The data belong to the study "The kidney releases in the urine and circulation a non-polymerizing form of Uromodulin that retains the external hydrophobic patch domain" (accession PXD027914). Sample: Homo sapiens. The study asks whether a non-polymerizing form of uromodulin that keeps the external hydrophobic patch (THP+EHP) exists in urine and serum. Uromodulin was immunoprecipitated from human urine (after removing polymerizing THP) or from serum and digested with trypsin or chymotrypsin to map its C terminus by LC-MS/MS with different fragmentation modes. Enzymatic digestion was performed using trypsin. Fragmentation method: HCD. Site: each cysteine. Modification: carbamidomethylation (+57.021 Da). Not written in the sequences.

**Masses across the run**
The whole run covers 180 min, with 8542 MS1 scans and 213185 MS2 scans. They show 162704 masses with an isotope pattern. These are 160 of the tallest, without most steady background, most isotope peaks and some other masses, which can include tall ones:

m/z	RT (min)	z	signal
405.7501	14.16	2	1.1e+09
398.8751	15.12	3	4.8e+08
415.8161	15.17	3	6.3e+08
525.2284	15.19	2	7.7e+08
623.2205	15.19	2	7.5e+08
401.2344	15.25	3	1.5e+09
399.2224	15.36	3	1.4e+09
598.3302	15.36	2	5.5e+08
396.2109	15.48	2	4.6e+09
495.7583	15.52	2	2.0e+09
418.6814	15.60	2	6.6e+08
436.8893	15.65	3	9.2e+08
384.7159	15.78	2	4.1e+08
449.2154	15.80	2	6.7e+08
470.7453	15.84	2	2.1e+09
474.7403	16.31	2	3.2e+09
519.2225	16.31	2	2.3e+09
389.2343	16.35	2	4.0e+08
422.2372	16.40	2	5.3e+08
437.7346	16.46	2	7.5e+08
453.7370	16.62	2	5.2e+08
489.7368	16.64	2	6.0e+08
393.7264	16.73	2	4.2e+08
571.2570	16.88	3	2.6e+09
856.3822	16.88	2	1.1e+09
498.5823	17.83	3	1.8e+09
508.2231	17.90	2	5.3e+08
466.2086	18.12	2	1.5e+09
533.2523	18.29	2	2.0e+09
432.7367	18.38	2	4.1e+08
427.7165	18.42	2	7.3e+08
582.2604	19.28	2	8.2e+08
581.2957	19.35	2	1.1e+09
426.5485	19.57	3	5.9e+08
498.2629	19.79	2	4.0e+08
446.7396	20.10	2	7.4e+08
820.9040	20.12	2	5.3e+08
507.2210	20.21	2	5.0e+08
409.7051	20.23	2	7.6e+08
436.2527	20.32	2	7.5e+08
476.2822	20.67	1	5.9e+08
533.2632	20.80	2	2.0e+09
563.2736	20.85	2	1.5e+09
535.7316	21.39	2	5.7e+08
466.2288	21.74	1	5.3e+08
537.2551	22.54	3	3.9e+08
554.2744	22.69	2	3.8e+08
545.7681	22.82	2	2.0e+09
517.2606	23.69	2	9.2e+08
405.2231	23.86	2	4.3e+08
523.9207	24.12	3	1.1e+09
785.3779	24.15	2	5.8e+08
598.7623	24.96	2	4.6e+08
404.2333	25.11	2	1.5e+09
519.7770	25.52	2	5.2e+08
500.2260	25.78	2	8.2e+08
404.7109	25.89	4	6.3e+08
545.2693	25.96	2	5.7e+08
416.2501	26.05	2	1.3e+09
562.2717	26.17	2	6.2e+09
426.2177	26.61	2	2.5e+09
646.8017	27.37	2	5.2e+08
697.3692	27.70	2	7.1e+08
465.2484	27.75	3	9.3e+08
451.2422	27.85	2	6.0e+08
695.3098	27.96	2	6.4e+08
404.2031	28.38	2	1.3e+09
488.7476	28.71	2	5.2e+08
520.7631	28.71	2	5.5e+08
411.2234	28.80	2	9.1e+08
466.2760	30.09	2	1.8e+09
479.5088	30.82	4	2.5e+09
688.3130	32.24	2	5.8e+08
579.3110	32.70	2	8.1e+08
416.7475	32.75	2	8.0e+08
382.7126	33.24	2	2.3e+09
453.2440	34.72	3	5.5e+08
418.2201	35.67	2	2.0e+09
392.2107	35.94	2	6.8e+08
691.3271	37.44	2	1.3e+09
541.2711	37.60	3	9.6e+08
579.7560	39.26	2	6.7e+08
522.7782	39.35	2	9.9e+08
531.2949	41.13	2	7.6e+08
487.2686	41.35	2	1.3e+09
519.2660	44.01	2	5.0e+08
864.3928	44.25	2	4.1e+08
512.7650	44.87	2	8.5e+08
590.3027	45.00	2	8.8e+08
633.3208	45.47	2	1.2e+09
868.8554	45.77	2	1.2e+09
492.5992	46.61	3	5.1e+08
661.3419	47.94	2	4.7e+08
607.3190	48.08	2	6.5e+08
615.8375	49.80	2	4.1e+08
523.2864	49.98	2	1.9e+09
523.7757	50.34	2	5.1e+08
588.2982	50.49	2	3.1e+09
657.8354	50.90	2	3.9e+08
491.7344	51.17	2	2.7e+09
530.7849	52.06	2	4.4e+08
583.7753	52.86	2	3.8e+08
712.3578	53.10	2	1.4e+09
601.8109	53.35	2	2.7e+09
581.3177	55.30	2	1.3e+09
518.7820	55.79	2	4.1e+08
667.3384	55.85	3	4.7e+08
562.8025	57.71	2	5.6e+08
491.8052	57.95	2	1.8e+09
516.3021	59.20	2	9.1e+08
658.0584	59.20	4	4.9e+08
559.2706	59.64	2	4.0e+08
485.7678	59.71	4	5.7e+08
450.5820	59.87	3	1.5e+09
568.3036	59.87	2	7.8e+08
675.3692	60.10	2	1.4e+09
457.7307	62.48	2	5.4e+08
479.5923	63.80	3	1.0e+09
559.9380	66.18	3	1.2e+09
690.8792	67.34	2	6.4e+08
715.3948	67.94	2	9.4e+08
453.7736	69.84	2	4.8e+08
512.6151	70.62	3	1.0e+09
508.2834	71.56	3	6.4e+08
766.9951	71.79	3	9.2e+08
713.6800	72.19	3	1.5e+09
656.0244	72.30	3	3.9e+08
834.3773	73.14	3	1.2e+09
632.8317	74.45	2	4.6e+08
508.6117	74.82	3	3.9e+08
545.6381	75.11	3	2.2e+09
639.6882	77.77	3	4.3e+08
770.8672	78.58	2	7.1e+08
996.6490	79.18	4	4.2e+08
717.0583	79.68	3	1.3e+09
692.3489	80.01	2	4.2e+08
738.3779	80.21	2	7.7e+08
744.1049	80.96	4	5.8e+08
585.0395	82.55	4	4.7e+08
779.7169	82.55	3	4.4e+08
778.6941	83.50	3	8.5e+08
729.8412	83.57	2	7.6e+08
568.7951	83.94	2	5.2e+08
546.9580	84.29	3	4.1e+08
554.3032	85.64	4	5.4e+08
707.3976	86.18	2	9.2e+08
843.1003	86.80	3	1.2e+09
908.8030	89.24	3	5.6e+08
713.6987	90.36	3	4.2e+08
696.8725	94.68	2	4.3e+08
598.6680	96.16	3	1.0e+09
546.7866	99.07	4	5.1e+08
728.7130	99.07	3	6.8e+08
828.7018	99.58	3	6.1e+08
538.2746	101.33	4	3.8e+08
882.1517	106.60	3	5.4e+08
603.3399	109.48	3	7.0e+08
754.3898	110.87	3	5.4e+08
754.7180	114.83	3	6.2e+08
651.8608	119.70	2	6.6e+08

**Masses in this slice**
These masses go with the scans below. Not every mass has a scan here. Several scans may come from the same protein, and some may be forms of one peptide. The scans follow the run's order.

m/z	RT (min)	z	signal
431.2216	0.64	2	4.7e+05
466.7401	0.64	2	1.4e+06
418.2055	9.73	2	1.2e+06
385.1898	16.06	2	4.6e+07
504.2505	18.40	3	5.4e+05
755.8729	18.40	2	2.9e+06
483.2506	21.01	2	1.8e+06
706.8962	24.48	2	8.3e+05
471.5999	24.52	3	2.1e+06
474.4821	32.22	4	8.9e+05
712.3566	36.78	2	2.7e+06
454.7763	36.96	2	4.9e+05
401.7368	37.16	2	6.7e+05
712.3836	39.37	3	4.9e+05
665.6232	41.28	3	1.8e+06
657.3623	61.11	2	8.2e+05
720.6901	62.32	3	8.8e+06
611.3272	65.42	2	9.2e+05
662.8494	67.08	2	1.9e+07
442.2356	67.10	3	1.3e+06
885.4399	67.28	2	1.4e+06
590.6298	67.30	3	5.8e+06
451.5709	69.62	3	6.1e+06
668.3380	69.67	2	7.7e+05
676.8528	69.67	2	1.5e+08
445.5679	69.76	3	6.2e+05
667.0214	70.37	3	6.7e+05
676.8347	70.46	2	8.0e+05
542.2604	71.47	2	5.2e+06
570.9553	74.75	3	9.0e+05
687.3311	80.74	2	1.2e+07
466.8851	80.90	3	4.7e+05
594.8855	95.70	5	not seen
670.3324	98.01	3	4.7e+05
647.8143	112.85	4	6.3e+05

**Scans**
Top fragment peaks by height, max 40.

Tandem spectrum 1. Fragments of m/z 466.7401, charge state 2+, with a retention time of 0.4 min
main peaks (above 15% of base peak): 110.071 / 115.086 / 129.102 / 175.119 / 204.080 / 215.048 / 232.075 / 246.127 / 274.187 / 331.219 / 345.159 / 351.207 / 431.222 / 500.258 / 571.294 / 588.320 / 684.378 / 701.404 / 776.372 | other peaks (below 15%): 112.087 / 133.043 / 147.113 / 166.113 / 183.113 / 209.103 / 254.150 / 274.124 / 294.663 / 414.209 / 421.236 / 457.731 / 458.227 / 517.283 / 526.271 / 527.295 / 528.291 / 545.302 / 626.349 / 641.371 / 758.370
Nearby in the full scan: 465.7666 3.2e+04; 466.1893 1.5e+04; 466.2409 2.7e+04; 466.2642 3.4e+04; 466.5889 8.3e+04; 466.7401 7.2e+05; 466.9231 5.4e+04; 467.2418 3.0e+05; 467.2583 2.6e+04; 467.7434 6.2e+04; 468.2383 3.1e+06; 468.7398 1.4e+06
Sequence: ACIAGERR (0.99)
Source protein: Neutrophil defensin 3 (DEFA3, P59666) (or a close relative)
Peak labels: y1+ 175.119, y2+ 331.219, y4+ 517.283, y5+ 588.320, y5++ 294.663, y6+ 701.404, y6++ 351.207, y7++ 431.222, b2+ 232.075, b3+ 345.159, y4-NH3+ 500.258, y5-NH3+ 571.294, y6-NH3+ 684.378, a2+ 204.080, parent-H2O++ 457.731, parent-NH3++ 458.227, CI-CO internal 246.127, CI internal 274.124, AGER internal 414.209, R-NH3 immonium 112.087, C(cam) immonium 133.043

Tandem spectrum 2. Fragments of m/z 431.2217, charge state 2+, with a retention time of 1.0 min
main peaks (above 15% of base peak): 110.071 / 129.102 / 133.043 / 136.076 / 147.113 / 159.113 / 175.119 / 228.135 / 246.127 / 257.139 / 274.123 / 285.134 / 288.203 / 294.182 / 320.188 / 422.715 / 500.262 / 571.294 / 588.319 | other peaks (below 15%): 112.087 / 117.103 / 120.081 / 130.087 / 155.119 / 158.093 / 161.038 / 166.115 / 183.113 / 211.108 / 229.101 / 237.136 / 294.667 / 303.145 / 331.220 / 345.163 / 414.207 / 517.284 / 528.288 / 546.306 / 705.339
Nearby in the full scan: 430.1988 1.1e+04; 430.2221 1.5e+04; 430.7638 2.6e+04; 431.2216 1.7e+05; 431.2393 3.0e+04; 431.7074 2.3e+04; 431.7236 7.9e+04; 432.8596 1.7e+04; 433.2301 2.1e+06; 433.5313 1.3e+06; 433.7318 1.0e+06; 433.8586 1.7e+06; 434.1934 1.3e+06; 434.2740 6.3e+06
Relative to scan 1, the neutral mass is about 71.04 Da lighter. The two peak together, so the shorter may have broken off the longer in the ion source. Recurring here: scan 1's y1+, y2+, y4+, y5+ and y5++. Moved by the same mass: that scan's b3+ to 274.123 (b2+ here).
Sequence: CIAGERR (0.90)
Source protein: Neutrophil defensin 3 (DEFA3, P59666) (or a close relative)
Peak labels: y1+ 175.119, y2+ 331.220, y4+ 517.284, y5+ 588.319, y5++ 294.667, b2+ 274.123, b3+ 345.163, y1-NH3+ 158.093, y4-NH3+ 500.262, y5-NH3+ 571.294, a1+ 133.043, a2+ 246.127, AGER internal 414.207, R-NH3 immonium 112.087

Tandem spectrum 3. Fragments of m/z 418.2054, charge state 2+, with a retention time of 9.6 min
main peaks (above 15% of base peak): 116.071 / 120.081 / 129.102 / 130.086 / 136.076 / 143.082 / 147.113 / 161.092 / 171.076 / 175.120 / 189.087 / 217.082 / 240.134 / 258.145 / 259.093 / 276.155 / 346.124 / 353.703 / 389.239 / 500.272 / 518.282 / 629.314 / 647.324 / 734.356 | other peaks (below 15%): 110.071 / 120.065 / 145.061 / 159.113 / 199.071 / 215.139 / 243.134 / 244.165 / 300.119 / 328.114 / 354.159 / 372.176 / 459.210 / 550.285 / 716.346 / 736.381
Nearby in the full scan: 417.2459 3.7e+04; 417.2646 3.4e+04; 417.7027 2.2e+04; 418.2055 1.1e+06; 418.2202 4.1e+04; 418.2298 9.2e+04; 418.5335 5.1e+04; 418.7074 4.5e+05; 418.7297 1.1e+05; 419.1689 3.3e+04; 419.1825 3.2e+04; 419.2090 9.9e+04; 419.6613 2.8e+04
Sequence: TSEEIEK (0.99)
Source protein: Glycerol kinase (GK, P32189) (or a close relative)
Peak labels: y1+ 147.113, y2+ 276.155, y3+ 389.239, y4+ 518.282, y5+ 647.324, y6+ 734.356, b2+ 189.087, y1-H2O+ 129.102, y1-NH3+ 130.086, y2-H2O+ 258.145, y4-H2O+ 500.272, y5-H2O+ 629.314, y6-H2O+ 716.346, b2-H2O+ 171.076, b3-H2O+ 300.119, a2+ 161.092, SE-H2O internal 199.071, EI-CO internal 215.139, SE internal 217.082, EI internal 243.134, EE internal 259.093, SEE-H2O internal 328.114, SEE internal 346.124, EEI internal 372.176, SEEI internal 459.210

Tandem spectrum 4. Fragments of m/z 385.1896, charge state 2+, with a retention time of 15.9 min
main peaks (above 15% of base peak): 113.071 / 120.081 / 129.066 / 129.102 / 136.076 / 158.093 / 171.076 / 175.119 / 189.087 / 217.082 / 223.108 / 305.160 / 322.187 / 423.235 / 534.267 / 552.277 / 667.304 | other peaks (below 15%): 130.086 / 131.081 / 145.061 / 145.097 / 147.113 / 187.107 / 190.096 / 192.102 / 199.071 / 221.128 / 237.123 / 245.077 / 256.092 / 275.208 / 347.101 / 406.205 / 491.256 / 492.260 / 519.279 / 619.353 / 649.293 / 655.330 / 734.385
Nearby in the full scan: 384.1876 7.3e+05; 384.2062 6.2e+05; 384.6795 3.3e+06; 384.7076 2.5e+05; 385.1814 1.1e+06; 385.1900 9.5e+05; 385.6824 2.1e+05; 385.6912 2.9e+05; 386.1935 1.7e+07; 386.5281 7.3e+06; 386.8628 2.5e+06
Sequence: SYADSVK (0.40)
Source protein: Immunoglobulin heavy variable 3-74 (IGHV3-74, A0A0B4J1X5), if the peptide is right
Peak labels: y1+ 147.113, y5+ 519.279, y1-H2O+ 129.102, y1-NH3+ 130.086, a2+ 223.108, Y immonium 136.076

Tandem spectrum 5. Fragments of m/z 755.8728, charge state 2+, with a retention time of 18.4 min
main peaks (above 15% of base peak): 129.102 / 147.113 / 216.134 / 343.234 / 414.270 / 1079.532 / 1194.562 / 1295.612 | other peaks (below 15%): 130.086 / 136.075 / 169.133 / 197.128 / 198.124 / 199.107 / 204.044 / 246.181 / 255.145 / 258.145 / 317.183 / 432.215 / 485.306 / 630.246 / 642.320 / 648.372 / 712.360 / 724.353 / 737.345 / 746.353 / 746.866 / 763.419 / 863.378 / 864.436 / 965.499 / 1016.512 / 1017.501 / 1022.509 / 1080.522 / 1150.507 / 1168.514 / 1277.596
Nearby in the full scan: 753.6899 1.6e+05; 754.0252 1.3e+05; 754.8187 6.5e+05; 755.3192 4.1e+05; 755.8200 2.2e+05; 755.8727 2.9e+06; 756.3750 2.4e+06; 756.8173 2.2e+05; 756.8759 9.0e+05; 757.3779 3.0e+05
Sequence: SKTDGGTTDYAAPVK (0.99)
Source protein: Immunoglobulin heavy variable 3-15 (IGHV3-15, A0A0B4J1V0)
Peak labels: y1+ 147.113, y2+ 246.181, y3+ 343.234, y4+ 414.270, y5+ 485.306, y6+ 648.372, y8+ 864.436, y9+ 965.499, y10+ 1022.509, y11+ 1079.532, y12+ 1194.562, y13+ 1295.612, y14++ 712.360, b2+ 216.134, b3+ 317.183, b4+ 432.215, b9+ 863.378, b12+ 1168.514, y1-H2O+ 129.102, y1-NH3+ 130.086, y13-H2O+ 1277.596, b2-H2O+ 198.124, b2-NH3+ 199.107, b12-H2O+ 1150.507, parent-H2O++ 746.866, PV-CO internal 169.133, PV internal 197.128, Y immonium 136.075

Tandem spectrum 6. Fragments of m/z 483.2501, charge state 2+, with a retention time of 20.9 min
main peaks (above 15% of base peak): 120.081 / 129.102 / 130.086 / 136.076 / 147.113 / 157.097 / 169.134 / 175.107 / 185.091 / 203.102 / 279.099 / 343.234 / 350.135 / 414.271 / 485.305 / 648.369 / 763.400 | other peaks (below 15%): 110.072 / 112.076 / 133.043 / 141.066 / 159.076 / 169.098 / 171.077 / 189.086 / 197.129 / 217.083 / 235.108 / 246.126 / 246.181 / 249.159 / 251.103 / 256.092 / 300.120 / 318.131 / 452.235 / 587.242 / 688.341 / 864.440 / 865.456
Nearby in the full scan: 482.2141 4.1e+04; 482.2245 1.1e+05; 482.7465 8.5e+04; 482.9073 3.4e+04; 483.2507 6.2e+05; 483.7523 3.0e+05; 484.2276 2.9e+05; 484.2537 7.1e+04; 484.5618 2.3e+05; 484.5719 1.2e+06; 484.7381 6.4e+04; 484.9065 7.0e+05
Against scan 5, this peptide measures about 545.25 Da lighter. Recurring here: that scan's y1+, y2+, y3+, y4+, y5+, y6+ and y8+. Shifted by that mass: that scan's b9+ to 318.131 (b3+ here).
Sequence: TTDYAAPVK (0.99)
Source protein: Immunoglobulin heavy variable 3-15 (IGHV3-15, A0A0B4J1V0)
Peak labels: y1+ 147.113, y2+ 246.181, y3+ 343.234, y4+ 414.271, y5+ 485.305, y6+ 648.369, y7+ 763.400, y8+ 864.440, b2+ 203.102, b3+ 318.131, y1-H2O+ 129.102, y1-NH3+ 130.086, b2-H2O+ 185.091, b3-H2O+ 300.120, a2+ 175.107, AP internal 169.098, PV-CO internal 169.134, TD-CO internal 189.086, PV internal 197.129, TD internal 217.083, YA internal 235.108, DY-CO internal 251.103, DY internal 279.099, DYA internal 350.135, Y immonium 136.076

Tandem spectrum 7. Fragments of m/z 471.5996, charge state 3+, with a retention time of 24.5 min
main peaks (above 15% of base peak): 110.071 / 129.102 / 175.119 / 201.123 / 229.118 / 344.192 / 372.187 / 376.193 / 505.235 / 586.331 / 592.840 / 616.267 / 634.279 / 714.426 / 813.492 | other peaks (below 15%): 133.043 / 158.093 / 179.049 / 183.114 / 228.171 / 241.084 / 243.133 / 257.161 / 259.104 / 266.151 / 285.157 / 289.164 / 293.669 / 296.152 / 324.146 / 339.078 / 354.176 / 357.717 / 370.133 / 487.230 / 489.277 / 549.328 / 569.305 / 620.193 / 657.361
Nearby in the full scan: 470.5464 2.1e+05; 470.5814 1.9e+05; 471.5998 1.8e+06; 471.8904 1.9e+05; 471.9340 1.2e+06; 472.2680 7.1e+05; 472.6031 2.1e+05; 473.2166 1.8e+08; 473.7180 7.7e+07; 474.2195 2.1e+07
Sequence: VESGGGLVKPGGSLR (0.99)
Source protein: Immunoglobulin heavy variable 3-15 (IGHV3-15, A0A0B4J1V0) (or a close relative)
Peak labels: y1+ 175.119, y5+ 489.277, y6+ 586.331, y6++ 293.669, y7+ 714.426, y7++ 357.717, y8+ 813.492, y12++ 549.328, y13++ 592.840, y14++ 657.361, b2+ 229.118, y1-NH3+ 158.093, y6-NH3+ 569.305, y6-NH3++ 285.157, a2+ 201.123, VK internal 228.171, SGGG internal 259.104

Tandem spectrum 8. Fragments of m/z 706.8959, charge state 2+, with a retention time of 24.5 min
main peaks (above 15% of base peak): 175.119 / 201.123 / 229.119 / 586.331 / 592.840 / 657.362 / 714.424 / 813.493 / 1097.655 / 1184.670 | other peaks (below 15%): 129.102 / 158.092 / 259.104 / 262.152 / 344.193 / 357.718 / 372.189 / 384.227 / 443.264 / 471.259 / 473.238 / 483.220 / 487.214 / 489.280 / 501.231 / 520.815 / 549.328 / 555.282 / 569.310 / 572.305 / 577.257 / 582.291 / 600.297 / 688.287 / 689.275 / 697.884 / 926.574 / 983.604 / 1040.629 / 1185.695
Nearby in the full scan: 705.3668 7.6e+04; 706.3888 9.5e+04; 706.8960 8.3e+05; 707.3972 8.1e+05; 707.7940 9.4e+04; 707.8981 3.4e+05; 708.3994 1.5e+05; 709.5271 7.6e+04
Same neutral mass as scan 7, at another charge and at about the same time. Recurring here: scan 7's y5+, y6+, y7+, y7++, y8+, y12++, y13++ and y14++.
Sequence: VESGGGLVKPGGSLR (0.99)
Source protein: Immunoglobulin heavy variable 3-15 (IGHV3-15, A0A0B4J1V0) (or a close relative)
Peak labels: y1+ 175.119, y5+ 489.280, y6+ 586.331, y7+ 714.424, y7++ 357.718, y8+ 813.493, y9+ 926.574, y10+ 983.604, y11+ 1040.629, y11++ 520.815, y12+ 1097.655, y12++ 549.328, y13+ 1184.670, y13++ 592.840, y14++ 657.362, b2+ 229.119, b6+ 487.214, b7+ 600.297, y1-NH3+ 158.092, y5-H2O+ 471.259, y6-NH3+ 569.310, b7-H2O+ 582.291, a2+ 201.123, a7+ 572.305, parent-H2O++ 697.884, SGGG internal 259.104

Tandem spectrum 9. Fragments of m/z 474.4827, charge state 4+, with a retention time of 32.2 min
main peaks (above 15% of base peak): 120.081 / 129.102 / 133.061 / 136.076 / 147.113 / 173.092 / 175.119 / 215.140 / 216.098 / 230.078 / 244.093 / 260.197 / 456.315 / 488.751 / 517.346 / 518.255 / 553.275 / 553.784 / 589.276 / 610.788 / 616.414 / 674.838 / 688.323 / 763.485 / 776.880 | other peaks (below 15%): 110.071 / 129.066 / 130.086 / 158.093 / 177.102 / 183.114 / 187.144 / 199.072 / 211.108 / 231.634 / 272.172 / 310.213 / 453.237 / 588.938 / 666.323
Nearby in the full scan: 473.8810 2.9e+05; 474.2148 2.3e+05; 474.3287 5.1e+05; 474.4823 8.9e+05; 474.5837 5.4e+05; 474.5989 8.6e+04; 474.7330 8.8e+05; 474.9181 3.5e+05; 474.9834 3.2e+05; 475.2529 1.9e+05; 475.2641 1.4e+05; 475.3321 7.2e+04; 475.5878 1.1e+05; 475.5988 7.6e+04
Sequence: LNDGFKDEATVNEMRR (0.99)
Source protein: Solute carrier family 12 member 3 (SLC12A3, P55017)
Peak labels: y1+ 175.119, y3++ 231.634, y7++ 453.237, y8++ 488.751, y9++ 553.275, y10++ 610.788, y11++ 674.838, y13++ 776.880, y13+++ 518.255, y1-NH3+ 158.093, y5-NH3+ 688.323, y11-NH3++ 666.323, b2-NH3+ 211.108, AT internal 173.092, NE-CO internal 216.098, ND internal 230.078, NE internal 244.093, F immonium 120.081

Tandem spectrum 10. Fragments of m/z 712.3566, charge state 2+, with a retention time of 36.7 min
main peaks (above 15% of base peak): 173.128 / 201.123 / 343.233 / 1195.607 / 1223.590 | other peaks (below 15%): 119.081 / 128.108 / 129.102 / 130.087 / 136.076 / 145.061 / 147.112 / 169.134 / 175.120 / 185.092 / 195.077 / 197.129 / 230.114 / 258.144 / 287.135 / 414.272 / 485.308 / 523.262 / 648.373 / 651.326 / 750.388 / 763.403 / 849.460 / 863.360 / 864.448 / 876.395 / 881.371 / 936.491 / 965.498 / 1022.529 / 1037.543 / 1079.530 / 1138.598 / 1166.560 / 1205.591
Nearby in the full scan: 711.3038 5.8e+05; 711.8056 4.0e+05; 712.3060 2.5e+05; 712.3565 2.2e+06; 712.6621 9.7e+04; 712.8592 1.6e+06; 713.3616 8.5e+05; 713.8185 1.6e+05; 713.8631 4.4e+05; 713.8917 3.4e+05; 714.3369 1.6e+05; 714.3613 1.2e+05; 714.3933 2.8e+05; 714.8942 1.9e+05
Compared with scan 5, the neutral mass is about 87.03 Da lighter. Shared peaks include that scan's y3+, y4+, y5+, y6+, y8+, y9+, y10+ and y11+.
Sequence: KTDGGTTDYAAPVK (0.99)
Source protein: Immunoglobulin heavy variable 3-15 (IGHV3-15, A0A0B4J1V0)
Peak labels: y1+ 147.112, y3+ 343.233, y4+ 414.272, y5+ 485.308, y6+ 648.373, y7+ 763.403, y8+ 864.448, y9+ 965.498, y10+ 1022.529, y11+ 1079.530, y1-H2O+ 129.102, y1-NH3+ 130.087, Y immonium 136.076

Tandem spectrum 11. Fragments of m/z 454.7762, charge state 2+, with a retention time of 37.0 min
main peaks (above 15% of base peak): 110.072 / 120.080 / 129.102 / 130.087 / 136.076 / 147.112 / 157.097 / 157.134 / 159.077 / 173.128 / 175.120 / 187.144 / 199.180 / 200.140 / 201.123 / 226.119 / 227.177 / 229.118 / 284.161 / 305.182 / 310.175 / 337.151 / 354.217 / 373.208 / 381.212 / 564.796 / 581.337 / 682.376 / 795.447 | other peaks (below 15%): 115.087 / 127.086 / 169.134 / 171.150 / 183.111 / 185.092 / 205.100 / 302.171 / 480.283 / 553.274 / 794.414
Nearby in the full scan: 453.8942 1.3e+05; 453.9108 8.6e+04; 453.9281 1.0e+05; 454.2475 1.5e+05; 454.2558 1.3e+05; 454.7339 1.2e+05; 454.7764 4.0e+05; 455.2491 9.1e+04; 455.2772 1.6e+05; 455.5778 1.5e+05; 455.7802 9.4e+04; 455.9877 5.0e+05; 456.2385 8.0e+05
Sequence: LLTTVAYK (0.99)
Source protein: Glycerol kinase (GK, P32189) (or a close relative)
Peak labels: y1+ 147.112, y2+ 310.175, y3+ 381.212, y4+ 480.283, y5+ 581.337, y6+ 682.376, y7+ 795.447, b2+ 227.177, y1-H2O+ 129.102, y1-NH3+ 130.087, a2+ 199.180, TTV-H2O internal 284.161, TTV internal 302.171, TTVA internal 373.208, Y immonium 136.076

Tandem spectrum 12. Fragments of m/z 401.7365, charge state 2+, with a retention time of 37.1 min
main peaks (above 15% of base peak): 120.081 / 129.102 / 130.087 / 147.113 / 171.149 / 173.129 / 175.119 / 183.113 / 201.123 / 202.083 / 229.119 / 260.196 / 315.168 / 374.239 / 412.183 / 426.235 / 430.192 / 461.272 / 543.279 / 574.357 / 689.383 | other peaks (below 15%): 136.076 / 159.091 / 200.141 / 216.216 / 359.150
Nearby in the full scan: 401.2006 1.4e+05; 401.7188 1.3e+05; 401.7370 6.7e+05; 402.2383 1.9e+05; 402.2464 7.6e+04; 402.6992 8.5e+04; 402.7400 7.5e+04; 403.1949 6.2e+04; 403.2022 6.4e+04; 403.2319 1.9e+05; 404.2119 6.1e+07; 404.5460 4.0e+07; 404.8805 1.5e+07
Sequence: IDISNIK (0.99)
Source protein: Glycerol kinase (GK, P32189) (or a close relative)
Peak labels: y1+ 147.113, y2+ 260.196, y3+ 374.239, y4+ 461.272, y5+ 574.357, y6+ 689.383, b2+ 229.119, b5+ 543.279, y1-H2O+ 129.102, y1-NH3+ 130.087, a2+ 201.123, SN internal 202.083, ISN internal 315.168, DISN internal 430.192

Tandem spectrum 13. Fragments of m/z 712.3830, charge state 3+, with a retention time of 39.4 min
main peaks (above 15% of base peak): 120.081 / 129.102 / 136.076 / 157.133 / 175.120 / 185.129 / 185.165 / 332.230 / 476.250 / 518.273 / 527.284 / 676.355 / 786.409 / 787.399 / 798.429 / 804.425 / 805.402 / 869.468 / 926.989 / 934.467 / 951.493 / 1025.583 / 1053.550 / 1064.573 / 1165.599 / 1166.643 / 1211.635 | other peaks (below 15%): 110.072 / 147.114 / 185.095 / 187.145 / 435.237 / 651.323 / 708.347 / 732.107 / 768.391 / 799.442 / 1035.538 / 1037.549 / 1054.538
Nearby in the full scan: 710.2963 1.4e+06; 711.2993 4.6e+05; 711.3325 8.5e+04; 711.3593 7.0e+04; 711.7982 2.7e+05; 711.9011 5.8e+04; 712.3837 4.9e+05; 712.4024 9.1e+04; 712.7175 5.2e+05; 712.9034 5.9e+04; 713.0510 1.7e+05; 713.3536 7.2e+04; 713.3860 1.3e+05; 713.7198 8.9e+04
Sequence: ALVKEEQATTIFQSEQGKK (0.99)
Source protein: Solute carrier family 12 member 3 (SLC12A3, P55017)
Peak labels: y1+ 147.114, y3+ 332.230, y6+ 676.355, y7+ 804.425, y8+ 951.493, y8++ 476.250, y9+ 1064.573, y10+ 1165.599, b2+ 185.129, b7+ 798.429, b8+ 869.468, b8++ 435.237, y1-H2O+ 129.102, y7-H2O+ 786.409, y7-NH3+ 787.399, y8-NH3+ 934.467, b10-H2O+ 1053.550, b10-NH3+ 1054.538, b10-H2O++ 527.284, b11-H2O+ 1166.643, a2+ 157.133, F immonium 120.081

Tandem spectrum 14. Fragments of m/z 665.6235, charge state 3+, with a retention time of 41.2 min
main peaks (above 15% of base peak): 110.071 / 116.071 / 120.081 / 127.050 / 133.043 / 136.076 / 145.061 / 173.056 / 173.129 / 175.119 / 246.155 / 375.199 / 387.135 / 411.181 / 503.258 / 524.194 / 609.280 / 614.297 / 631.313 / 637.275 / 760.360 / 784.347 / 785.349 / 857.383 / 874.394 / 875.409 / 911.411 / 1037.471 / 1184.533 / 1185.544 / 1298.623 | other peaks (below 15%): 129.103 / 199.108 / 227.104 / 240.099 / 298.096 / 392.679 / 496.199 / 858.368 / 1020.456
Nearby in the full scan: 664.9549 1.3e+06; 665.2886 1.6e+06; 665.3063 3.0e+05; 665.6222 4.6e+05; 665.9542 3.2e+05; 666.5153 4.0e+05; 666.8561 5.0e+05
Sequence: none found
Some peaks fit a peptide that may have been co-isolated: GDPECHLFYNEQQEAR/3 at m/z 664.96, with b2+ 173.056, y1+ 175.119, y2+ 246.155, y3+ 375.199, y4+ 503.258, y5+ 631.313, y6+ 760.360, y8+ 1037.471, y9+ 1184.533

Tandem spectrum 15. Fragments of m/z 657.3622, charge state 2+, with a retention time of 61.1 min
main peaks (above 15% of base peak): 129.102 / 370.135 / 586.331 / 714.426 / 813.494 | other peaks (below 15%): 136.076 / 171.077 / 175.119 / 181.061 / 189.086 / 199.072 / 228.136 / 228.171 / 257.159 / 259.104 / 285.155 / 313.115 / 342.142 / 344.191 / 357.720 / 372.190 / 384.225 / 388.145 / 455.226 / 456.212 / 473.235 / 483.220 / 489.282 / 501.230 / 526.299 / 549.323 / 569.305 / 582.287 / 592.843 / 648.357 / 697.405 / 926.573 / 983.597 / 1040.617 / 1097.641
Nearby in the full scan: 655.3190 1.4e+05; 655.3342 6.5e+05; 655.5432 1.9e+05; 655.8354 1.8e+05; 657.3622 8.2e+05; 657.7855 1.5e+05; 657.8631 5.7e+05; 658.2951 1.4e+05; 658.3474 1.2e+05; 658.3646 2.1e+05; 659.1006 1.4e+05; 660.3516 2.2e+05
Compared with scan 7, this peptide measures about 99.07 Da lighter. The peaks in common include scan 7's y1+, y5+, y6+, y7+, y7++, y8+, y12++ and y13++.
Sequence: ESGGGLVKPGGSLR (0.99)
Source protein: Immunoglobulin heavy variable 3-15 (IGHV3-15, A0A0B4J1V0) (or a close relative)
Peak labels: y1+ 175.119, y5+ 489.282, y6+ 586.331, y7+ 714.426, y7++ 357.720, y8+ 813.494, y9+ 926.573, y10+ 983.597, y11+ 1040.617, y12+ 1097.641, y12++ 549.323, y13++ 592.843, b5+ 388.145, b6+ 501.230, y6-NH3+ 569.305, y7-NH3+ 697.405, b2-H2O+ 199.072, b4-H2O+ 313.115, b5-H2O+ 370.135, b6-H2O+ 483.220, b7-H2O+ 582.287, a2+ 189.086, a6+ 473.235, parent-H2O++ 648.357, GGL internal 228.136, VK internal 228.171, SGGG internal 259.104, GGGL internal 285.155

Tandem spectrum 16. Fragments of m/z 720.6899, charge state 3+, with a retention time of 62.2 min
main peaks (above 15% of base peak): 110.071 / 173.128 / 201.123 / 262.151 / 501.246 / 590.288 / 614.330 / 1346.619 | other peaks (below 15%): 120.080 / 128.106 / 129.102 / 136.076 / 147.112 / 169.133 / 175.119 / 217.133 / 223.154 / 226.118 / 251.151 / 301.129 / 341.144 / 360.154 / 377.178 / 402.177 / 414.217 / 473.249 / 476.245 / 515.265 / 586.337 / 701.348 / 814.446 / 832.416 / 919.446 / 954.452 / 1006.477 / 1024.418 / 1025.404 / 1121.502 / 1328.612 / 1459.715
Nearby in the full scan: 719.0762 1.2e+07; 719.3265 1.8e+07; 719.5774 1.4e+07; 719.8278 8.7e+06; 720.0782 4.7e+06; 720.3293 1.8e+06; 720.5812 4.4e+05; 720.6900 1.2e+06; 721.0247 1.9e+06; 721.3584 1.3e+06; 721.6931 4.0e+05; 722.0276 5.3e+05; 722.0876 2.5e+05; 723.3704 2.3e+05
Sequence: TVVTYHIPQN[Deamidated]SSLENVDSR (0.95)
Source protein: ICOS ligand (ICOSLG, O75144)
Peak labels: y1+ 175.119, y2+ 262.151, y3+ 377.178, y4+ 476.245, y5+ 590.288, y7+ 832.416, y8+ 919.446, y9+ 1006.477, y10+ 1121.502, y12+ 1346.619, b2+ 201.123, b7+ 814.446, y3-NH3+ 360.154, y12-H2O+ 1328.612, a2+ 173.128, HI-CO internal 223.154, PQ internal 226.118, HI internal 251.151, YH internal 301.129, PQN[Deamidated] internal 341.144, TYH internal 402.177, VTYH internal 501.246, TYHI internal 515.265, H immonium 110.071, Y immonium 136.076

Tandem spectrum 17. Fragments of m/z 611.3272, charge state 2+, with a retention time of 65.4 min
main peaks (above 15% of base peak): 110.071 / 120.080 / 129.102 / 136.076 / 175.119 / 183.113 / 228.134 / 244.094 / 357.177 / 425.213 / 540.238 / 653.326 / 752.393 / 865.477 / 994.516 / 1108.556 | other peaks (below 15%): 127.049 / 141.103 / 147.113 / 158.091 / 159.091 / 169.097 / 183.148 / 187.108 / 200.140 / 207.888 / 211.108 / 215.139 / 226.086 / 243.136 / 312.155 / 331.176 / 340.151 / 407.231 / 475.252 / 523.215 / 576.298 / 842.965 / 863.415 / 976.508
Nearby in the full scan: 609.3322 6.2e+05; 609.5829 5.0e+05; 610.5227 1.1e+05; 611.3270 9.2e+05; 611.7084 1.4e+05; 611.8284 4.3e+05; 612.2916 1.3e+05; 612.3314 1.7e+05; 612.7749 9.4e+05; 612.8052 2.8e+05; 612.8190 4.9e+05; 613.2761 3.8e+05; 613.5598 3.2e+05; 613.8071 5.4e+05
Sequence: LNEIVLDYSR (0.99)
Source protein: Solute carrier family 12 member 3 (SLC12A3, P55017)
Peak labels: y1+ 175.119, y3+ 425.213, y4+ 540.238, y5+ 653.326, y6+ 752.393, y7+ 865.477, y8+ 994.516, y9+ 1108.556, b2+ 228.134, b3+ 357.177, y1-NH3+ 158.091, y4-NH3+ 523.215, y8-H2O+ 976.508, b2-NH3+ 211.108, b3-NH3+ 340.151, a2+ 200.140, EI-CO internal 215.139, EI internal 243.136, NE internal 244.094, Y immonium 136.076

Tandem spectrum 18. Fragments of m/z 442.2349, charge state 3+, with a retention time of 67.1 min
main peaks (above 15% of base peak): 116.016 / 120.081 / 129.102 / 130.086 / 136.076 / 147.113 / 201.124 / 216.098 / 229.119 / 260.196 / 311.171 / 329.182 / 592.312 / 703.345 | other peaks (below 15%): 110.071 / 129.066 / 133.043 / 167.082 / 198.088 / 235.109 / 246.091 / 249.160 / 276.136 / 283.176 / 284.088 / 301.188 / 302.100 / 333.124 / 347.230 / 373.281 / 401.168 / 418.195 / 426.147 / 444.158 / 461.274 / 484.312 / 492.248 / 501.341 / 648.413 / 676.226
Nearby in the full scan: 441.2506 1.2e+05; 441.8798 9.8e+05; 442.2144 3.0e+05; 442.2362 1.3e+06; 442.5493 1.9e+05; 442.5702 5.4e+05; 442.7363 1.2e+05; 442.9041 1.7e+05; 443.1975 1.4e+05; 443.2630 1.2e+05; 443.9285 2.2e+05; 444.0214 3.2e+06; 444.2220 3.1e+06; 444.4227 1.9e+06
Sequence: NTLYLQMNSLK (0.99)
Source protein: Immunoglobulin heavy variable 3-15 (IGHV3-15, A0A0B4J1V0)
Peak labels: y1+ 147.113, y2+ 260.196, y3+ 347.230, y4+ 461.274, y5+ 592.312, b2+ 216.098, b3+ 329.182, b4+ 492.248, y1-H2O+ 129.102, y1-NH3+ 130.086, y6-NH3+ 703.345, b2-H2O+ 198.088, b3-H2O+ 311.171, a3+ 301.188, SL internal 201.124, MN internal 246.091, MNS internal 333.124, Y immonium 136.076

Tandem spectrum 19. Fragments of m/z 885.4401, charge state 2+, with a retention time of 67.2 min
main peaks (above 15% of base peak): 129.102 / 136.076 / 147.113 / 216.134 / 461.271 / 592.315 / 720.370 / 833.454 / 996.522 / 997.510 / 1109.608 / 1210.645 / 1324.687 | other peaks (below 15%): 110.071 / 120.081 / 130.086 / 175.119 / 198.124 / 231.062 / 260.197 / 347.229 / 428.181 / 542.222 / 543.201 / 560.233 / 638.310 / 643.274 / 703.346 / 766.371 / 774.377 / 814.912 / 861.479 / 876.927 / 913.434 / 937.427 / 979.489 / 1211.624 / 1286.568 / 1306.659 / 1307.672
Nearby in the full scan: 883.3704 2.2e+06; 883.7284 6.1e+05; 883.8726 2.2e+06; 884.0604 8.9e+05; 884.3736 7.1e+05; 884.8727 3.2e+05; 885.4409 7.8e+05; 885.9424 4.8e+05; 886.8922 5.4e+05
Compared with scan 18, this peptide measures about 445.18 Da heavier. The peaks in common include scan 18's y1+, y2+, y3+, y4+ and y5+. Moved by the same mass: that scan's b3+ to 774.377 (b7+ here), b4+ to 937.427 (b8+ here).
Sequence: DDSKNTLYLQMNSLK (0.99)
Source protein: Immunoglobulin heavy variable 3-15 (IGHV3-15, A0A0B4J1V0)
Peak labels: y1+ 147.113, y2+ 260.197, y3+ 347.229, y4+ 461.271, y5+ 592.315, y6+ 720.370, y7+ 833.454, y8+ 996.522, y9+ 1109.608, y10+ 1210.645, y11+ 1324.687, b2+ 231.062, b5+ 560.233, b7+ 774.377, b8+ 937.427, y1-H2O+ 129.102, y1-NH3+ 130.086, y6-NH3+ 703.346, y8-NH3+ 979.489, y11-NH3+ 1307.672, b4-H2O+ 428.181, b5-H2O+ 542.222, b5-NH3+ 543.201, b6-H2O+ 643.274, parent-NH3++ 876.927, SK-H2O internal 198.124, SK internal 216.134, Y immonium 136.076

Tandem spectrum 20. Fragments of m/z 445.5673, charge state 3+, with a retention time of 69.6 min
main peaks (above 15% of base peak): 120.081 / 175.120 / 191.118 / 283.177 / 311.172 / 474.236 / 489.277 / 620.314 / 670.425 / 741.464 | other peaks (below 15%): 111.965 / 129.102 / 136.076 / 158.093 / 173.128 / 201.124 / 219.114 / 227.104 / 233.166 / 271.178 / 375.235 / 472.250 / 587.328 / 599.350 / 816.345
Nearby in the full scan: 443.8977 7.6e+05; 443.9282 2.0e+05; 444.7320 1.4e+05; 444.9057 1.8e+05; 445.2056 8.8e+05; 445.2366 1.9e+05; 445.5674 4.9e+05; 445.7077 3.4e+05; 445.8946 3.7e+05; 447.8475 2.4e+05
Sequence: NT[Dehydrated]LYLQMNSLR (0.85)
Source protein: Immunoglobulin heavy variable 3-74 (IGHV3-74, A0A0B4J1X5) (or a close relative)
Peak labels: y1+ 175.120, y3+ 375.235, y4+ 489.277, y5+ 620.314, b3+ 311.172, b4+ 474.236, b5+ 587.328, y1-NH3+ 158.093, y2-NH3+ 271.178, y4-NH3+ 472.250, a3+ 283.177, SL-CO internal 173.128, SL internal 201.124, Y immonium 136.076

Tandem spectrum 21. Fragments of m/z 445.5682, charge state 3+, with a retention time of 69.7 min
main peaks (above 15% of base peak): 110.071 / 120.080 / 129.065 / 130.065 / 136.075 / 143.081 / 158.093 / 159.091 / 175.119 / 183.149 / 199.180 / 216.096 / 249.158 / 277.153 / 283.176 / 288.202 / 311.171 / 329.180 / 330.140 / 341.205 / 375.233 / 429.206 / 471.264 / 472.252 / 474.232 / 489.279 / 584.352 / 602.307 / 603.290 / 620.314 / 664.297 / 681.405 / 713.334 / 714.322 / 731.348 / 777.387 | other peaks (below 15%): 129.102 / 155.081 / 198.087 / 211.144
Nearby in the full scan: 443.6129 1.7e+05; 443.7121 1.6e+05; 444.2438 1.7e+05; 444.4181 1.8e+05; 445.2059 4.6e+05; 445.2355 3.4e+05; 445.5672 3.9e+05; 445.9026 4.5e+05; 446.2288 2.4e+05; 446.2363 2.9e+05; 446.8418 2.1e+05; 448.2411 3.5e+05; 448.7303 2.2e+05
Same neutral mass and time as scan 20, whose b3+, b4+, y3+, y4+ and y5+ recur. So it is probably the same peptide, though this scan can't settle it alone.
Sequence: no reliable match

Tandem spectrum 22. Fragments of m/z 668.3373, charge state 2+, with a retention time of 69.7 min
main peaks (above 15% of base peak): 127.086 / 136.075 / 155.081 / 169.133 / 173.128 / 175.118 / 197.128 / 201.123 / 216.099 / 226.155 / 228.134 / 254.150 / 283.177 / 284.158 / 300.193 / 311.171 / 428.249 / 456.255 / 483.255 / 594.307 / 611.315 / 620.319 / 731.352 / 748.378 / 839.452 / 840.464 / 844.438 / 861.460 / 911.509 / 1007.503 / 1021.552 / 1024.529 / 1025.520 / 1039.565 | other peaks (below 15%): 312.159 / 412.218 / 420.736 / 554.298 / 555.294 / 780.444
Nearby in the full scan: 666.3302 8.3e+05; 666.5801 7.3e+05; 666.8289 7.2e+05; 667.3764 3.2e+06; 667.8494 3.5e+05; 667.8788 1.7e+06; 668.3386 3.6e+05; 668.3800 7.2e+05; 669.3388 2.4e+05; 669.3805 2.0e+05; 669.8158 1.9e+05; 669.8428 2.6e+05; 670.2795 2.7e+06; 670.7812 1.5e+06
Sequence: unassigned

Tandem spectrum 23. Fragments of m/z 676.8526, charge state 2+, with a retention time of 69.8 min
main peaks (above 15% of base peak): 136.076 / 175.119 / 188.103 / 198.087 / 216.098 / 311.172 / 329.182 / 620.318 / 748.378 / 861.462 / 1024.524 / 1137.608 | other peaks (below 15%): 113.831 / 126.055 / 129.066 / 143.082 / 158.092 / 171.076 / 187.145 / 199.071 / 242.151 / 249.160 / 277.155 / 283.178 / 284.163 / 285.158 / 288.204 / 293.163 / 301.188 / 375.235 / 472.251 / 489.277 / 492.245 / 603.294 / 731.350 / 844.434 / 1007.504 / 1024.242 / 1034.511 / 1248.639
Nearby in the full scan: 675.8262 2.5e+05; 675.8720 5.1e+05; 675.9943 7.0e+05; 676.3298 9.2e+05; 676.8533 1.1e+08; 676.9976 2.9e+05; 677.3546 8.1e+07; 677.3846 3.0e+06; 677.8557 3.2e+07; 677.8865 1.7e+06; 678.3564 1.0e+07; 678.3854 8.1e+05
Relative to scan 20, this peptide measures about 18.01 Da heavier. Shared peaks include that scan's y1+, y3+, y4+ and y5+. Moved by the same mass: that scan's b3+ to 329.182, b4+ to 492.245.
Sequence: NTLYLQMNSLR (0.99)
Source protein: Immunoglobulin heavy variable 3-74 (IGHV3-74, A0A0B4J1X5) (or a close relative)
Peak labels: y1+ 175.119, y2+ 288.204, y3+ 375.235, y4+ 489.277, y5+ 620.318, y6+ 748.378, y7+ 861.462, y8+ 1024.524, y9+ 1137.608, b2+ 216.098, b3+ 329.182, b4+ 492.245, y1-NH3+ 158.092, y4-NH3+ 472.251, y5-NH3+ 603.294, y6-NH3+ 731.350, y7-NH3+ 844.434, y8-NH3+ 1007.504, b2-H2O+ 198.087, b2-NH3+ 199.071, b3-H2O+ 311.172, a2+ 188.103, a3+ 301.188, LQ internal 242.151, LY-CO internal 249.160, LY internal 277.155, Y immonium 136.076

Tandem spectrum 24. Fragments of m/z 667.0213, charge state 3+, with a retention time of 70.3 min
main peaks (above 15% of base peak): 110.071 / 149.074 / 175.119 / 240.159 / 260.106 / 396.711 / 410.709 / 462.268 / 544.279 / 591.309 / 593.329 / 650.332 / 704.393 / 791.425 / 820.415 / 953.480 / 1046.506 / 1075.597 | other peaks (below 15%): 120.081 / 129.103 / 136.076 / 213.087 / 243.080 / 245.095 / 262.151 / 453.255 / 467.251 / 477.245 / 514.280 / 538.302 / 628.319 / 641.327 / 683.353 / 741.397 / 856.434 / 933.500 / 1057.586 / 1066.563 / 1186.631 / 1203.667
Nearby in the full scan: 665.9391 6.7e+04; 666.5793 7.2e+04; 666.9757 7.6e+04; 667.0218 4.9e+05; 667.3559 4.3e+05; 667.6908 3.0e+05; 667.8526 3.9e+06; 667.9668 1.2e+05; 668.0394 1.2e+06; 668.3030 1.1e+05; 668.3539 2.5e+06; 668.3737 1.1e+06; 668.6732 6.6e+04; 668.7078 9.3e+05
Sequence: LGFHEVHILPDINQNPR (0.99)
Source protein: Solute carrier family 12 member 3 (SLC12A3, P55017)
Peak labels: y1+ 175.119, y4+ 514.280, y5+ 628.319, y6+ 741.397, y7+ 856.434, y8+ 953.480, y8++ 477.245, y9+ 1066.563, b6+ 683.353, b7+ 820.415, b7++ 410.709, b8+ 933.500, b8++ 467.251, y11-NH3++ 650.332, H immonium 110.071, F immonium 120.081

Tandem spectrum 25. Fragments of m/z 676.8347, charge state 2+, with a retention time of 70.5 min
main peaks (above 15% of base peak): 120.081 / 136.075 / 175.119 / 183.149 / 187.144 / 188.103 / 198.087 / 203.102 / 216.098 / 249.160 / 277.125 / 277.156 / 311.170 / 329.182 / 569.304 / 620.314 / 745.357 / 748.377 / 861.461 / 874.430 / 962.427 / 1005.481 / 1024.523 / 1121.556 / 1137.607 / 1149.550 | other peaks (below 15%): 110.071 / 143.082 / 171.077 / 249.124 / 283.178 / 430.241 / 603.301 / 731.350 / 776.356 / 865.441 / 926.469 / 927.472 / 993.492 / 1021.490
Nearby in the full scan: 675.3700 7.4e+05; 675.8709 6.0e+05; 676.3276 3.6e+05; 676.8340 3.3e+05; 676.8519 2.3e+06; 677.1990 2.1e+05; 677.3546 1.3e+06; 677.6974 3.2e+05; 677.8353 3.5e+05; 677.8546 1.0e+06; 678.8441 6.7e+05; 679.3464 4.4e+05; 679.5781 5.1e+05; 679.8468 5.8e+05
Sequence: LYAPYWEPSAR (0.80)
Source protein: Glycerol kinase (GK, P32189) (or a close relative), if the peptide is right
Peak labels: y1+ 175.119, y4+ 430.241, y6+ 745.357, y8+ 1005.481, b2+ 277.156, a2+ 249.160, Y immonium 136.075

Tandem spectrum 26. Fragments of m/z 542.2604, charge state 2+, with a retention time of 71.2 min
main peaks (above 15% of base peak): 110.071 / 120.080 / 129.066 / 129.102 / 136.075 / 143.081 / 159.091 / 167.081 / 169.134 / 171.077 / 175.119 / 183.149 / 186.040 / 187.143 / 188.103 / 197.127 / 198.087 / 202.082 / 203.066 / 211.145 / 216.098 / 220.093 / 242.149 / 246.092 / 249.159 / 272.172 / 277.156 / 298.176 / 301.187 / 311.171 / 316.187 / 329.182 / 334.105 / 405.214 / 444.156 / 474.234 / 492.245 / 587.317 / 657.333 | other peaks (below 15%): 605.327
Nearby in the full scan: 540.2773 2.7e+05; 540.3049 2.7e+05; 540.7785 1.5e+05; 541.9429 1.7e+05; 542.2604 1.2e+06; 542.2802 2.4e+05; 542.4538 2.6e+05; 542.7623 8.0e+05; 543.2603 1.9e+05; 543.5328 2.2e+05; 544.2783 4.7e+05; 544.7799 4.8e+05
Compared with scan 18, this peptide measures about 241.18 Da lighter. Shared peaks include that scan's b2+, b3+ and b4+. Shifted by that mass: scan 18's y4+ to 220.093 (y2+ here).
Sequence: NTLYLQMNS (0.99)
Source protein: Immunoglobulin heavy variable 3-74 (IGHV3-74, A0A0B4J1X5) (or a close relative)
Peak labels: y2+ 220.093, b2+ 216.098, b3+ 329.182, b4+ 492.245, b5+ 605.327, y2-H2O+ 202.082, y2-NH3+ 203.066, y3-NH3+ 334.105, b2-H2O+ 198.087, b3-H2O+ 311.171, b4-H2O+ 474.234, b5-H2O+ 587.317, a2+ 188.103, a3+ 301.187, LQ internal 242.149, MN internal 246.092, LY-CO internal 249.159, LY internal 277.156, YLQ internal 405.214, Y immonium 136.075

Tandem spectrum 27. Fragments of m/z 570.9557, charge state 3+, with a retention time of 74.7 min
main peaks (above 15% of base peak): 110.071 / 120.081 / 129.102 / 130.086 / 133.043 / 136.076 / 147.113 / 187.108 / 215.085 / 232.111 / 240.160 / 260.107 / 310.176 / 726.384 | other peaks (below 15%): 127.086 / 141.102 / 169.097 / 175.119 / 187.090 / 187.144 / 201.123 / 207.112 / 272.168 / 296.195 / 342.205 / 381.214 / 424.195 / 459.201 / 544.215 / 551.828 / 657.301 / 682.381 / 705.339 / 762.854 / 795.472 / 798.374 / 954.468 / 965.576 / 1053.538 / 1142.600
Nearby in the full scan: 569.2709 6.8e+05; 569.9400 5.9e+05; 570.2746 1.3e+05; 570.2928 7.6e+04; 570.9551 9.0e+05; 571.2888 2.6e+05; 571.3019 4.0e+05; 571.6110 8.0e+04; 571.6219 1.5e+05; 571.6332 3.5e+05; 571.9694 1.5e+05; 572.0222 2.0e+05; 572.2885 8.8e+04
Compared with scan 11, this peptide measures about 802.31 Da heavier. Recurring here: scan 11's y1+, y2+, y3+ and y6+.
Sequence: CVFSDHGLLTTVAYK (0.99)
Source protein: Glycerol kinase (GK, P32189) (or a close relative)
Peak labels: y1+ 147.113, y2+ 310.176, y3+ 381.214, y6+ 682.381, y7+ 795.472, y9+ 965.576, y13++ 726.384, b2+ 260.107, y1-H2O+ 129.102, y1-NH3+ 130.086, a1+ 133.043, a2+ 232.111, TV internal 201.123, H immonium 110.071, F immonium 120.081, Y immonium 136.076

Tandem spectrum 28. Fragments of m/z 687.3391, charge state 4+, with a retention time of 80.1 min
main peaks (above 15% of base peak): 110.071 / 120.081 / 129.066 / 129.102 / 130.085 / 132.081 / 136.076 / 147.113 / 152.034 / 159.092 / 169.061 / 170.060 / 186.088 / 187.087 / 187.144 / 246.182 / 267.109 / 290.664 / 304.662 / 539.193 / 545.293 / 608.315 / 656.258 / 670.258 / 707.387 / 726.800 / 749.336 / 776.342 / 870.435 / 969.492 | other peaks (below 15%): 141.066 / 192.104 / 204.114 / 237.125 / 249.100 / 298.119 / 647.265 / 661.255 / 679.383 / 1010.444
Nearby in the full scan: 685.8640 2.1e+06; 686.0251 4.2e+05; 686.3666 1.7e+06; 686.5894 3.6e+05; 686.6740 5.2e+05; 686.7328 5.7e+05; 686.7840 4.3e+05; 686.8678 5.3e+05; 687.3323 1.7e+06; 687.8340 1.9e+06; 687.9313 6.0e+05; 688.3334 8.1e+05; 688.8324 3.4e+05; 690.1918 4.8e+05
Sequence: EHSNCSHQN[Deamidated]PFLVILVTSHPSDVK (0.45); or EHSN[Deamidated]CSHQNPFLVILVTSHPSDVK (0.30); or EHSNCSHQ[Deamidated]NPFLVILVTSHPSDVK (0.10)
The doubt is over which residue is modified.
Source protein: UDP-GalNAc:beta-1,3-N-acetylgalactosaminyltransferase 1 (B3GALNT1, O75752)
Peak labels under the best match: y1+ 147.113, y2+ 246.182, y5+ 545.293, y8+ 870.435, y9+ 969.492, b2+ 267.109, b11++ 670.258, b12++ 726.800, b13++ 776.342, y1-H2O+ 129.102, y1-NH3+ 130.085, b2-H2O+ 249.100, b9-H2O++ 539.193, b11-H2O++ 661.255, H immonium 110.071, F immonium 120.081

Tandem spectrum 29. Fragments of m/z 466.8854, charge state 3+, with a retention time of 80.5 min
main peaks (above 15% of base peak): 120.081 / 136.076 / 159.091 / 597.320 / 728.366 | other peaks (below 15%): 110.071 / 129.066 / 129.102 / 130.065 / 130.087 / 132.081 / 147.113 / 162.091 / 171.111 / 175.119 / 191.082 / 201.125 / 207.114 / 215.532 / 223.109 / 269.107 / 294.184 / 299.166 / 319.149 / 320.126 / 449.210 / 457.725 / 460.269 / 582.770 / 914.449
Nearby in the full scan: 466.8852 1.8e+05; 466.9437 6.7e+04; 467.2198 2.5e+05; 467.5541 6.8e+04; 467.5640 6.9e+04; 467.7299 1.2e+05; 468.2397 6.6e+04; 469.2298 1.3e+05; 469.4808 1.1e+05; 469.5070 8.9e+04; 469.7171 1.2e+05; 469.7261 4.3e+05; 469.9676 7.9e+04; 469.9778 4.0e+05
Sequence: FSSYWMHWVR (0.99)
Source protein: Immunoglobulin heavy variable 3-74 (IGHV3-74, A0A0B4J1X5)
Peak labels: y1+ 175.119, y3+ 460.269, y4+ 597.320, y4++ 299.166, y5+ 728.366, y6+ 914.449, y6++ 457.725, y8++ 582.770, y6-NH3++ 449.210, a2+ 207.114, MH internal 269.107, H immonium 110.071, F immonium 120.081, Y immonium 136.076, W immonium 159.091

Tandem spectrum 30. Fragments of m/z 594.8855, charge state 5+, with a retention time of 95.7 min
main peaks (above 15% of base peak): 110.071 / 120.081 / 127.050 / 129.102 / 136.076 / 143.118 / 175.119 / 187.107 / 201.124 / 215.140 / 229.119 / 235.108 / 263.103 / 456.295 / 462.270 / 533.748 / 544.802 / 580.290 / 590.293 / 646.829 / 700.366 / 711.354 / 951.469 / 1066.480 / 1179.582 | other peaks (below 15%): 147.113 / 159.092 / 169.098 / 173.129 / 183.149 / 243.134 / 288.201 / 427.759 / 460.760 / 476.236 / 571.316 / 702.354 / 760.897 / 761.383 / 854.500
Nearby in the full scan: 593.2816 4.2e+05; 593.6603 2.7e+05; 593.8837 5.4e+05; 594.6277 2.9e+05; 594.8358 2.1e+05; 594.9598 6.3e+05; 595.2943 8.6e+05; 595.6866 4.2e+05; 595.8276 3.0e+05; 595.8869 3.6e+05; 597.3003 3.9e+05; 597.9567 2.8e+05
Sequence: LSPLCPEPGDLPHPCTMNTHRAGWAR (0.60)
Source protein: SCO-spondin (SSPOP, A2VEC9), if the peptide is right
Peak labels: y1+ 175.119, b2+ 201.124, b9+ 951.469, b10+ 1066.480, b11+ 1179.582, a2+ 173.129, H immonium 110.071, W immonium 159.092

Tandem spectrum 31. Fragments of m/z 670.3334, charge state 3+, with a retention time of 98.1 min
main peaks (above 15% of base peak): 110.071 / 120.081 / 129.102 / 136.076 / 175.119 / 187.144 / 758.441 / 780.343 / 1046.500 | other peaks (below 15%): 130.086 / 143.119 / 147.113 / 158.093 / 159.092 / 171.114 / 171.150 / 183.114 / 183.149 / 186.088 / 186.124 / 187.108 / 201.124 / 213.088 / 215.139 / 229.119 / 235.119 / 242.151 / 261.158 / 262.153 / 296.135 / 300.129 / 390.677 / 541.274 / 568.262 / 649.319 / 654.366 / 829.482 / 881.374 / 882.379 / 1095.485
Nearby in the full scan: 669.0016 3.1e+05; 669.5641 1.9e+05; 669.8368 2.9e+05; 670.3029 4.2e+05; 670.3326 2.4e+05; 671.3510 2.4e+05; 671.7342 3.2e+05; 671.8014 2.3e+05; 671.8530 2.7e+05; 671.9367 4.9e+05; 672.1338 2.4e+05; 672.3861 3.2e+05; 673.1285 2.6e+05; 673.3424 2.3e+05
Sequence: IQGNQLFLN[Deamidated]VTPDYEEK (0.85)
Source protein: Cadherin-related family member 5 (CDHR5, Q9HBB8)
Peak labels: y1+ 147.113, y4+ 568.262, y6+ 780.343, y6++ 390.677, y9+ 1095.485, b2+ 242.151, b5+ 541.274, y1-H2O+ 129.102, y1-NH3+ 130.086, QG-CO internal 158.093, VT-H2O internal 183.114, QG internal 186.088, VT internal 201.124, PD internal 213.088, LN[Deamidated] internal 229.119, LF internal 261.158, QGN internal 300.129, F immonium 120.081, Y immonium 136.076

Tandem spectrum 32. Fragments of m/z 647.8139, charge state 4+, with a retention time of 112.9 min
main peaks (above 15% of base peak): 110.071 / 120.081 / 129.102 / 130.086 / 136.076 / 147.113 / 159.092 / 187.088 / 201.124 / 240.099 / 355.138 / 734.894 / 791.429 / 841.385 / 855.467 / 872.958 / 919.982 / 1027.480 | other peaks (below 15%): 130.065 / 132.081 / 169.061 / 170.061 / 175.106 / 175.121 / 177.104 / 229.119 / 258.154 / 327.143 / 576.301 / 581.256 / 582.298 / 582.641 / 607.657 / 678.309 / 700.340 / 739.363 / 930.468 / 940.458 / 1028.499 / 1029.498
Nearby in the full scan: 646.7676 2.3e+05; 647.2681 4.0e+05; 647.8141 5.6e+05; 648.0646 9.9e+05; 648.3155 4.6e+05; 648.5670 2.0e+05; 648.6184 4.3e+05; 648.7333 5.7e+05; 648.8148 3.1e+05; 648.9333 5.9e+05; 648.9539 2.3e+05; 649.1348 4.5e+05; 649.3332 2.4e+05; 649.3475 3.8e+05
Sequence: EGWVEQDPKEILHSVYECIEK (0.90)
Source protein: Glycerol kinase (GK, P32189) (or a close relative)
Peak labels: y1+ 147.113, y5+ 678.309, y6+ 841.385, y7+ 940.458, y8+ 1027.480, y14++ 872.958, y14+++ 582.298, y15++ 930.468, y18+++ 739.363, y1-H2O+ 129.102, y1-NH3+ 130.086, b2-H2O+ 169.061, b3-H2O+ 355.138, VE-CO internal 201.124, VE internal 229.119, H immonium 110.071, Y immonium 136.076, W immonium 159.092

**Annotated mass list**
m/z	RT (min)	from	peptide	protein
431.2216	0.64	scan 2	CIAGERR	DEFA3 (or a close relative)
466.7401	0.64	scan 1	ACIAGERR	DEFA3 (or a close relative)
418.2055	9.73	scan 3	TSEEIEK	GK (or a close relative)
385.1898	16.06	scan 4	SYADSVK (only a guess)	IGHV3-74, if the peptide is right
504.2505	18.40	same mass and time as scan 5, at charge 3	SKTDGGTTDYAAPVK	IGHV3-15
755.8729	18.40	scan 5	SKTDGGTTDYAAPVK	IGHV3-15
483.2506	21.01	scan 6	TTDYAAPVK	IGHV3-15
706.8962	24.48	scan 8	VESGGGLVKPGGSLR	IGHV3-15 (or a close relative)
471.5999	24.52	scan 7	VESGGGLVKPGGSLR	IGHV3-15 (or a close relative)
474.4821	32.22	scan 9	LNDGFKDEATVNEMRR	SLC12A3
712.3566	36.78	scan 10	KTDGGTTDYAAPVK	IGHV3-15
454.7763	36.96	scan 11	LLTTVAYK	GK (or a close relative)
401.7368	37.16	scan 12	IDISNIK	GK (or a close relative)
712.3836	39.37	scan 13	ALVKEEQATTIFQSEQGKK	SLC12A3
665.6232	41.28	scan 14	unknown	-
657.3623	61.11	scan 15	ESGGGLVKPGGSLR	IGHV3-15 (or a close relative)
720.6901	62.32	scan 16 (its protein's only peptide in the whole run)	TVVTYHIPQN[Deamidated]SSLENVDSR	ICOSLG (rests on one peptide)
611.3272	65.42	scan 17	LNEIVLDYSR	SLC12A3
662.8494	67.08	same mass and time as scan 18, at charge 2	NTLYLQMNSLK	IGHV3-15
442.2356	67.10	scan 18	NTLYLQMNSLK	IGHV3-15
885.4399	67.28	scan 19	DDSKNTLYLQMNSLK	IGHV3-15
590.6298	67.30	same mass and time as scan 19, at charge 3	DDSKNTLYLQMNSLK	IGHV3-15
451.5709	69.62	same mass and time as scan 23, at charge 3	NTLYLQMNSLR	IGHV3-74 (or a close relative)
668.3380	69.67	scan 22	unknown	-
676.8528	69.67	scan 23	NTLYLQMNSLR	IGHV3-74 (or a close relative)
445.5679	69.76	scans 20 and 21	NT[Dehydrated]LYLQMNSLR	IGHV3-74 (or a close relative)
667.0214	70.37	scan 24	LGFHEVHILPDINQNPR	SLC12A3
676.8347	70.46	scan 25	LYAPYWEPSAR (uncertain)	GK (or a close relative), if the peptide is right
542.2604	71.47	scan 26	NTLYLQMNS	IGHV3-74 (or a close relative)
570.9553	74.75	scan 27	CVFSDHGLLTTVAYK	GK (or a close relative)
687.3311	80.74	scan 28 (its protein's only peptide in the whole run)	EHSNCSHQN[Deamidated]PFLVILVTSHPSDVK (site uncertain)	B3GALNT1 (rests on one peptide)
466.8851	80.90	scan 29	FSSYWMHWVR	IGHV3-74
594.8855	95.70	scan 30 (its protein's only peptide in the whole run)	LSPLCPEPGDLPHPCTMNTHRAGWAR (uncertain)	SSPOP, if the peptide is right (rests on one peptide)
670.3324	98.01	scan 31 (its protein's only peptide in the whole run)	IQGNQLFLN[Deamidated]VTPDYEEK	CDHR5 (rests on one peptide)
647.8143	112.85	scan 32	EGWVEQDPKEILHSVYECIEK	GK (or a close relative)

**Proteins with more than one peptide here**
- Scans 1 and 2: 2 peptides of Neutrophil defensin 3 (DEFA3, P59666). These scans cover residues 72-79 of its 94 residues. Each could also come from a close relative.
- Scans 3, 11, 12, 27 and 32: 5 peptides of Glycerol kinase (GK, P32189). These scans cover residues 50-70, 80-86, 299-313 and 347-353 of its 559 residues. Each could also come from a close relative. Scan 25 may belong here too.
- Scans 5, 6, 7, 8, 10, 15, 18 and 19: 7 peptides of Immunoglobulin heavy variable 3-15 (IGHV3-15, A0A0B4J1V0). These scans cover residues 24-38, 72-86 and 94-108 of its 119 residues. 2 of the peptides could also come from a close relative.
- Scans 9, 13, 17 and 24: 4 peptides of Solute carrier family 12 member 3 (SLC12A3, P55017). These scans cover residues 811-829, 888-904, 920-935 and 959-968 of its 1021 residues.
- Scans 20, 23, 26 and 29: 3 peptides of Immunoglobulin heavy variable 3-74 (IGHV3-74, A0A0B4J1X5). These scans cover residues 48-57 and 96-106 of its 117 residues. 2 of the peptides could also come from a close relative. Scan 4 may belong here too.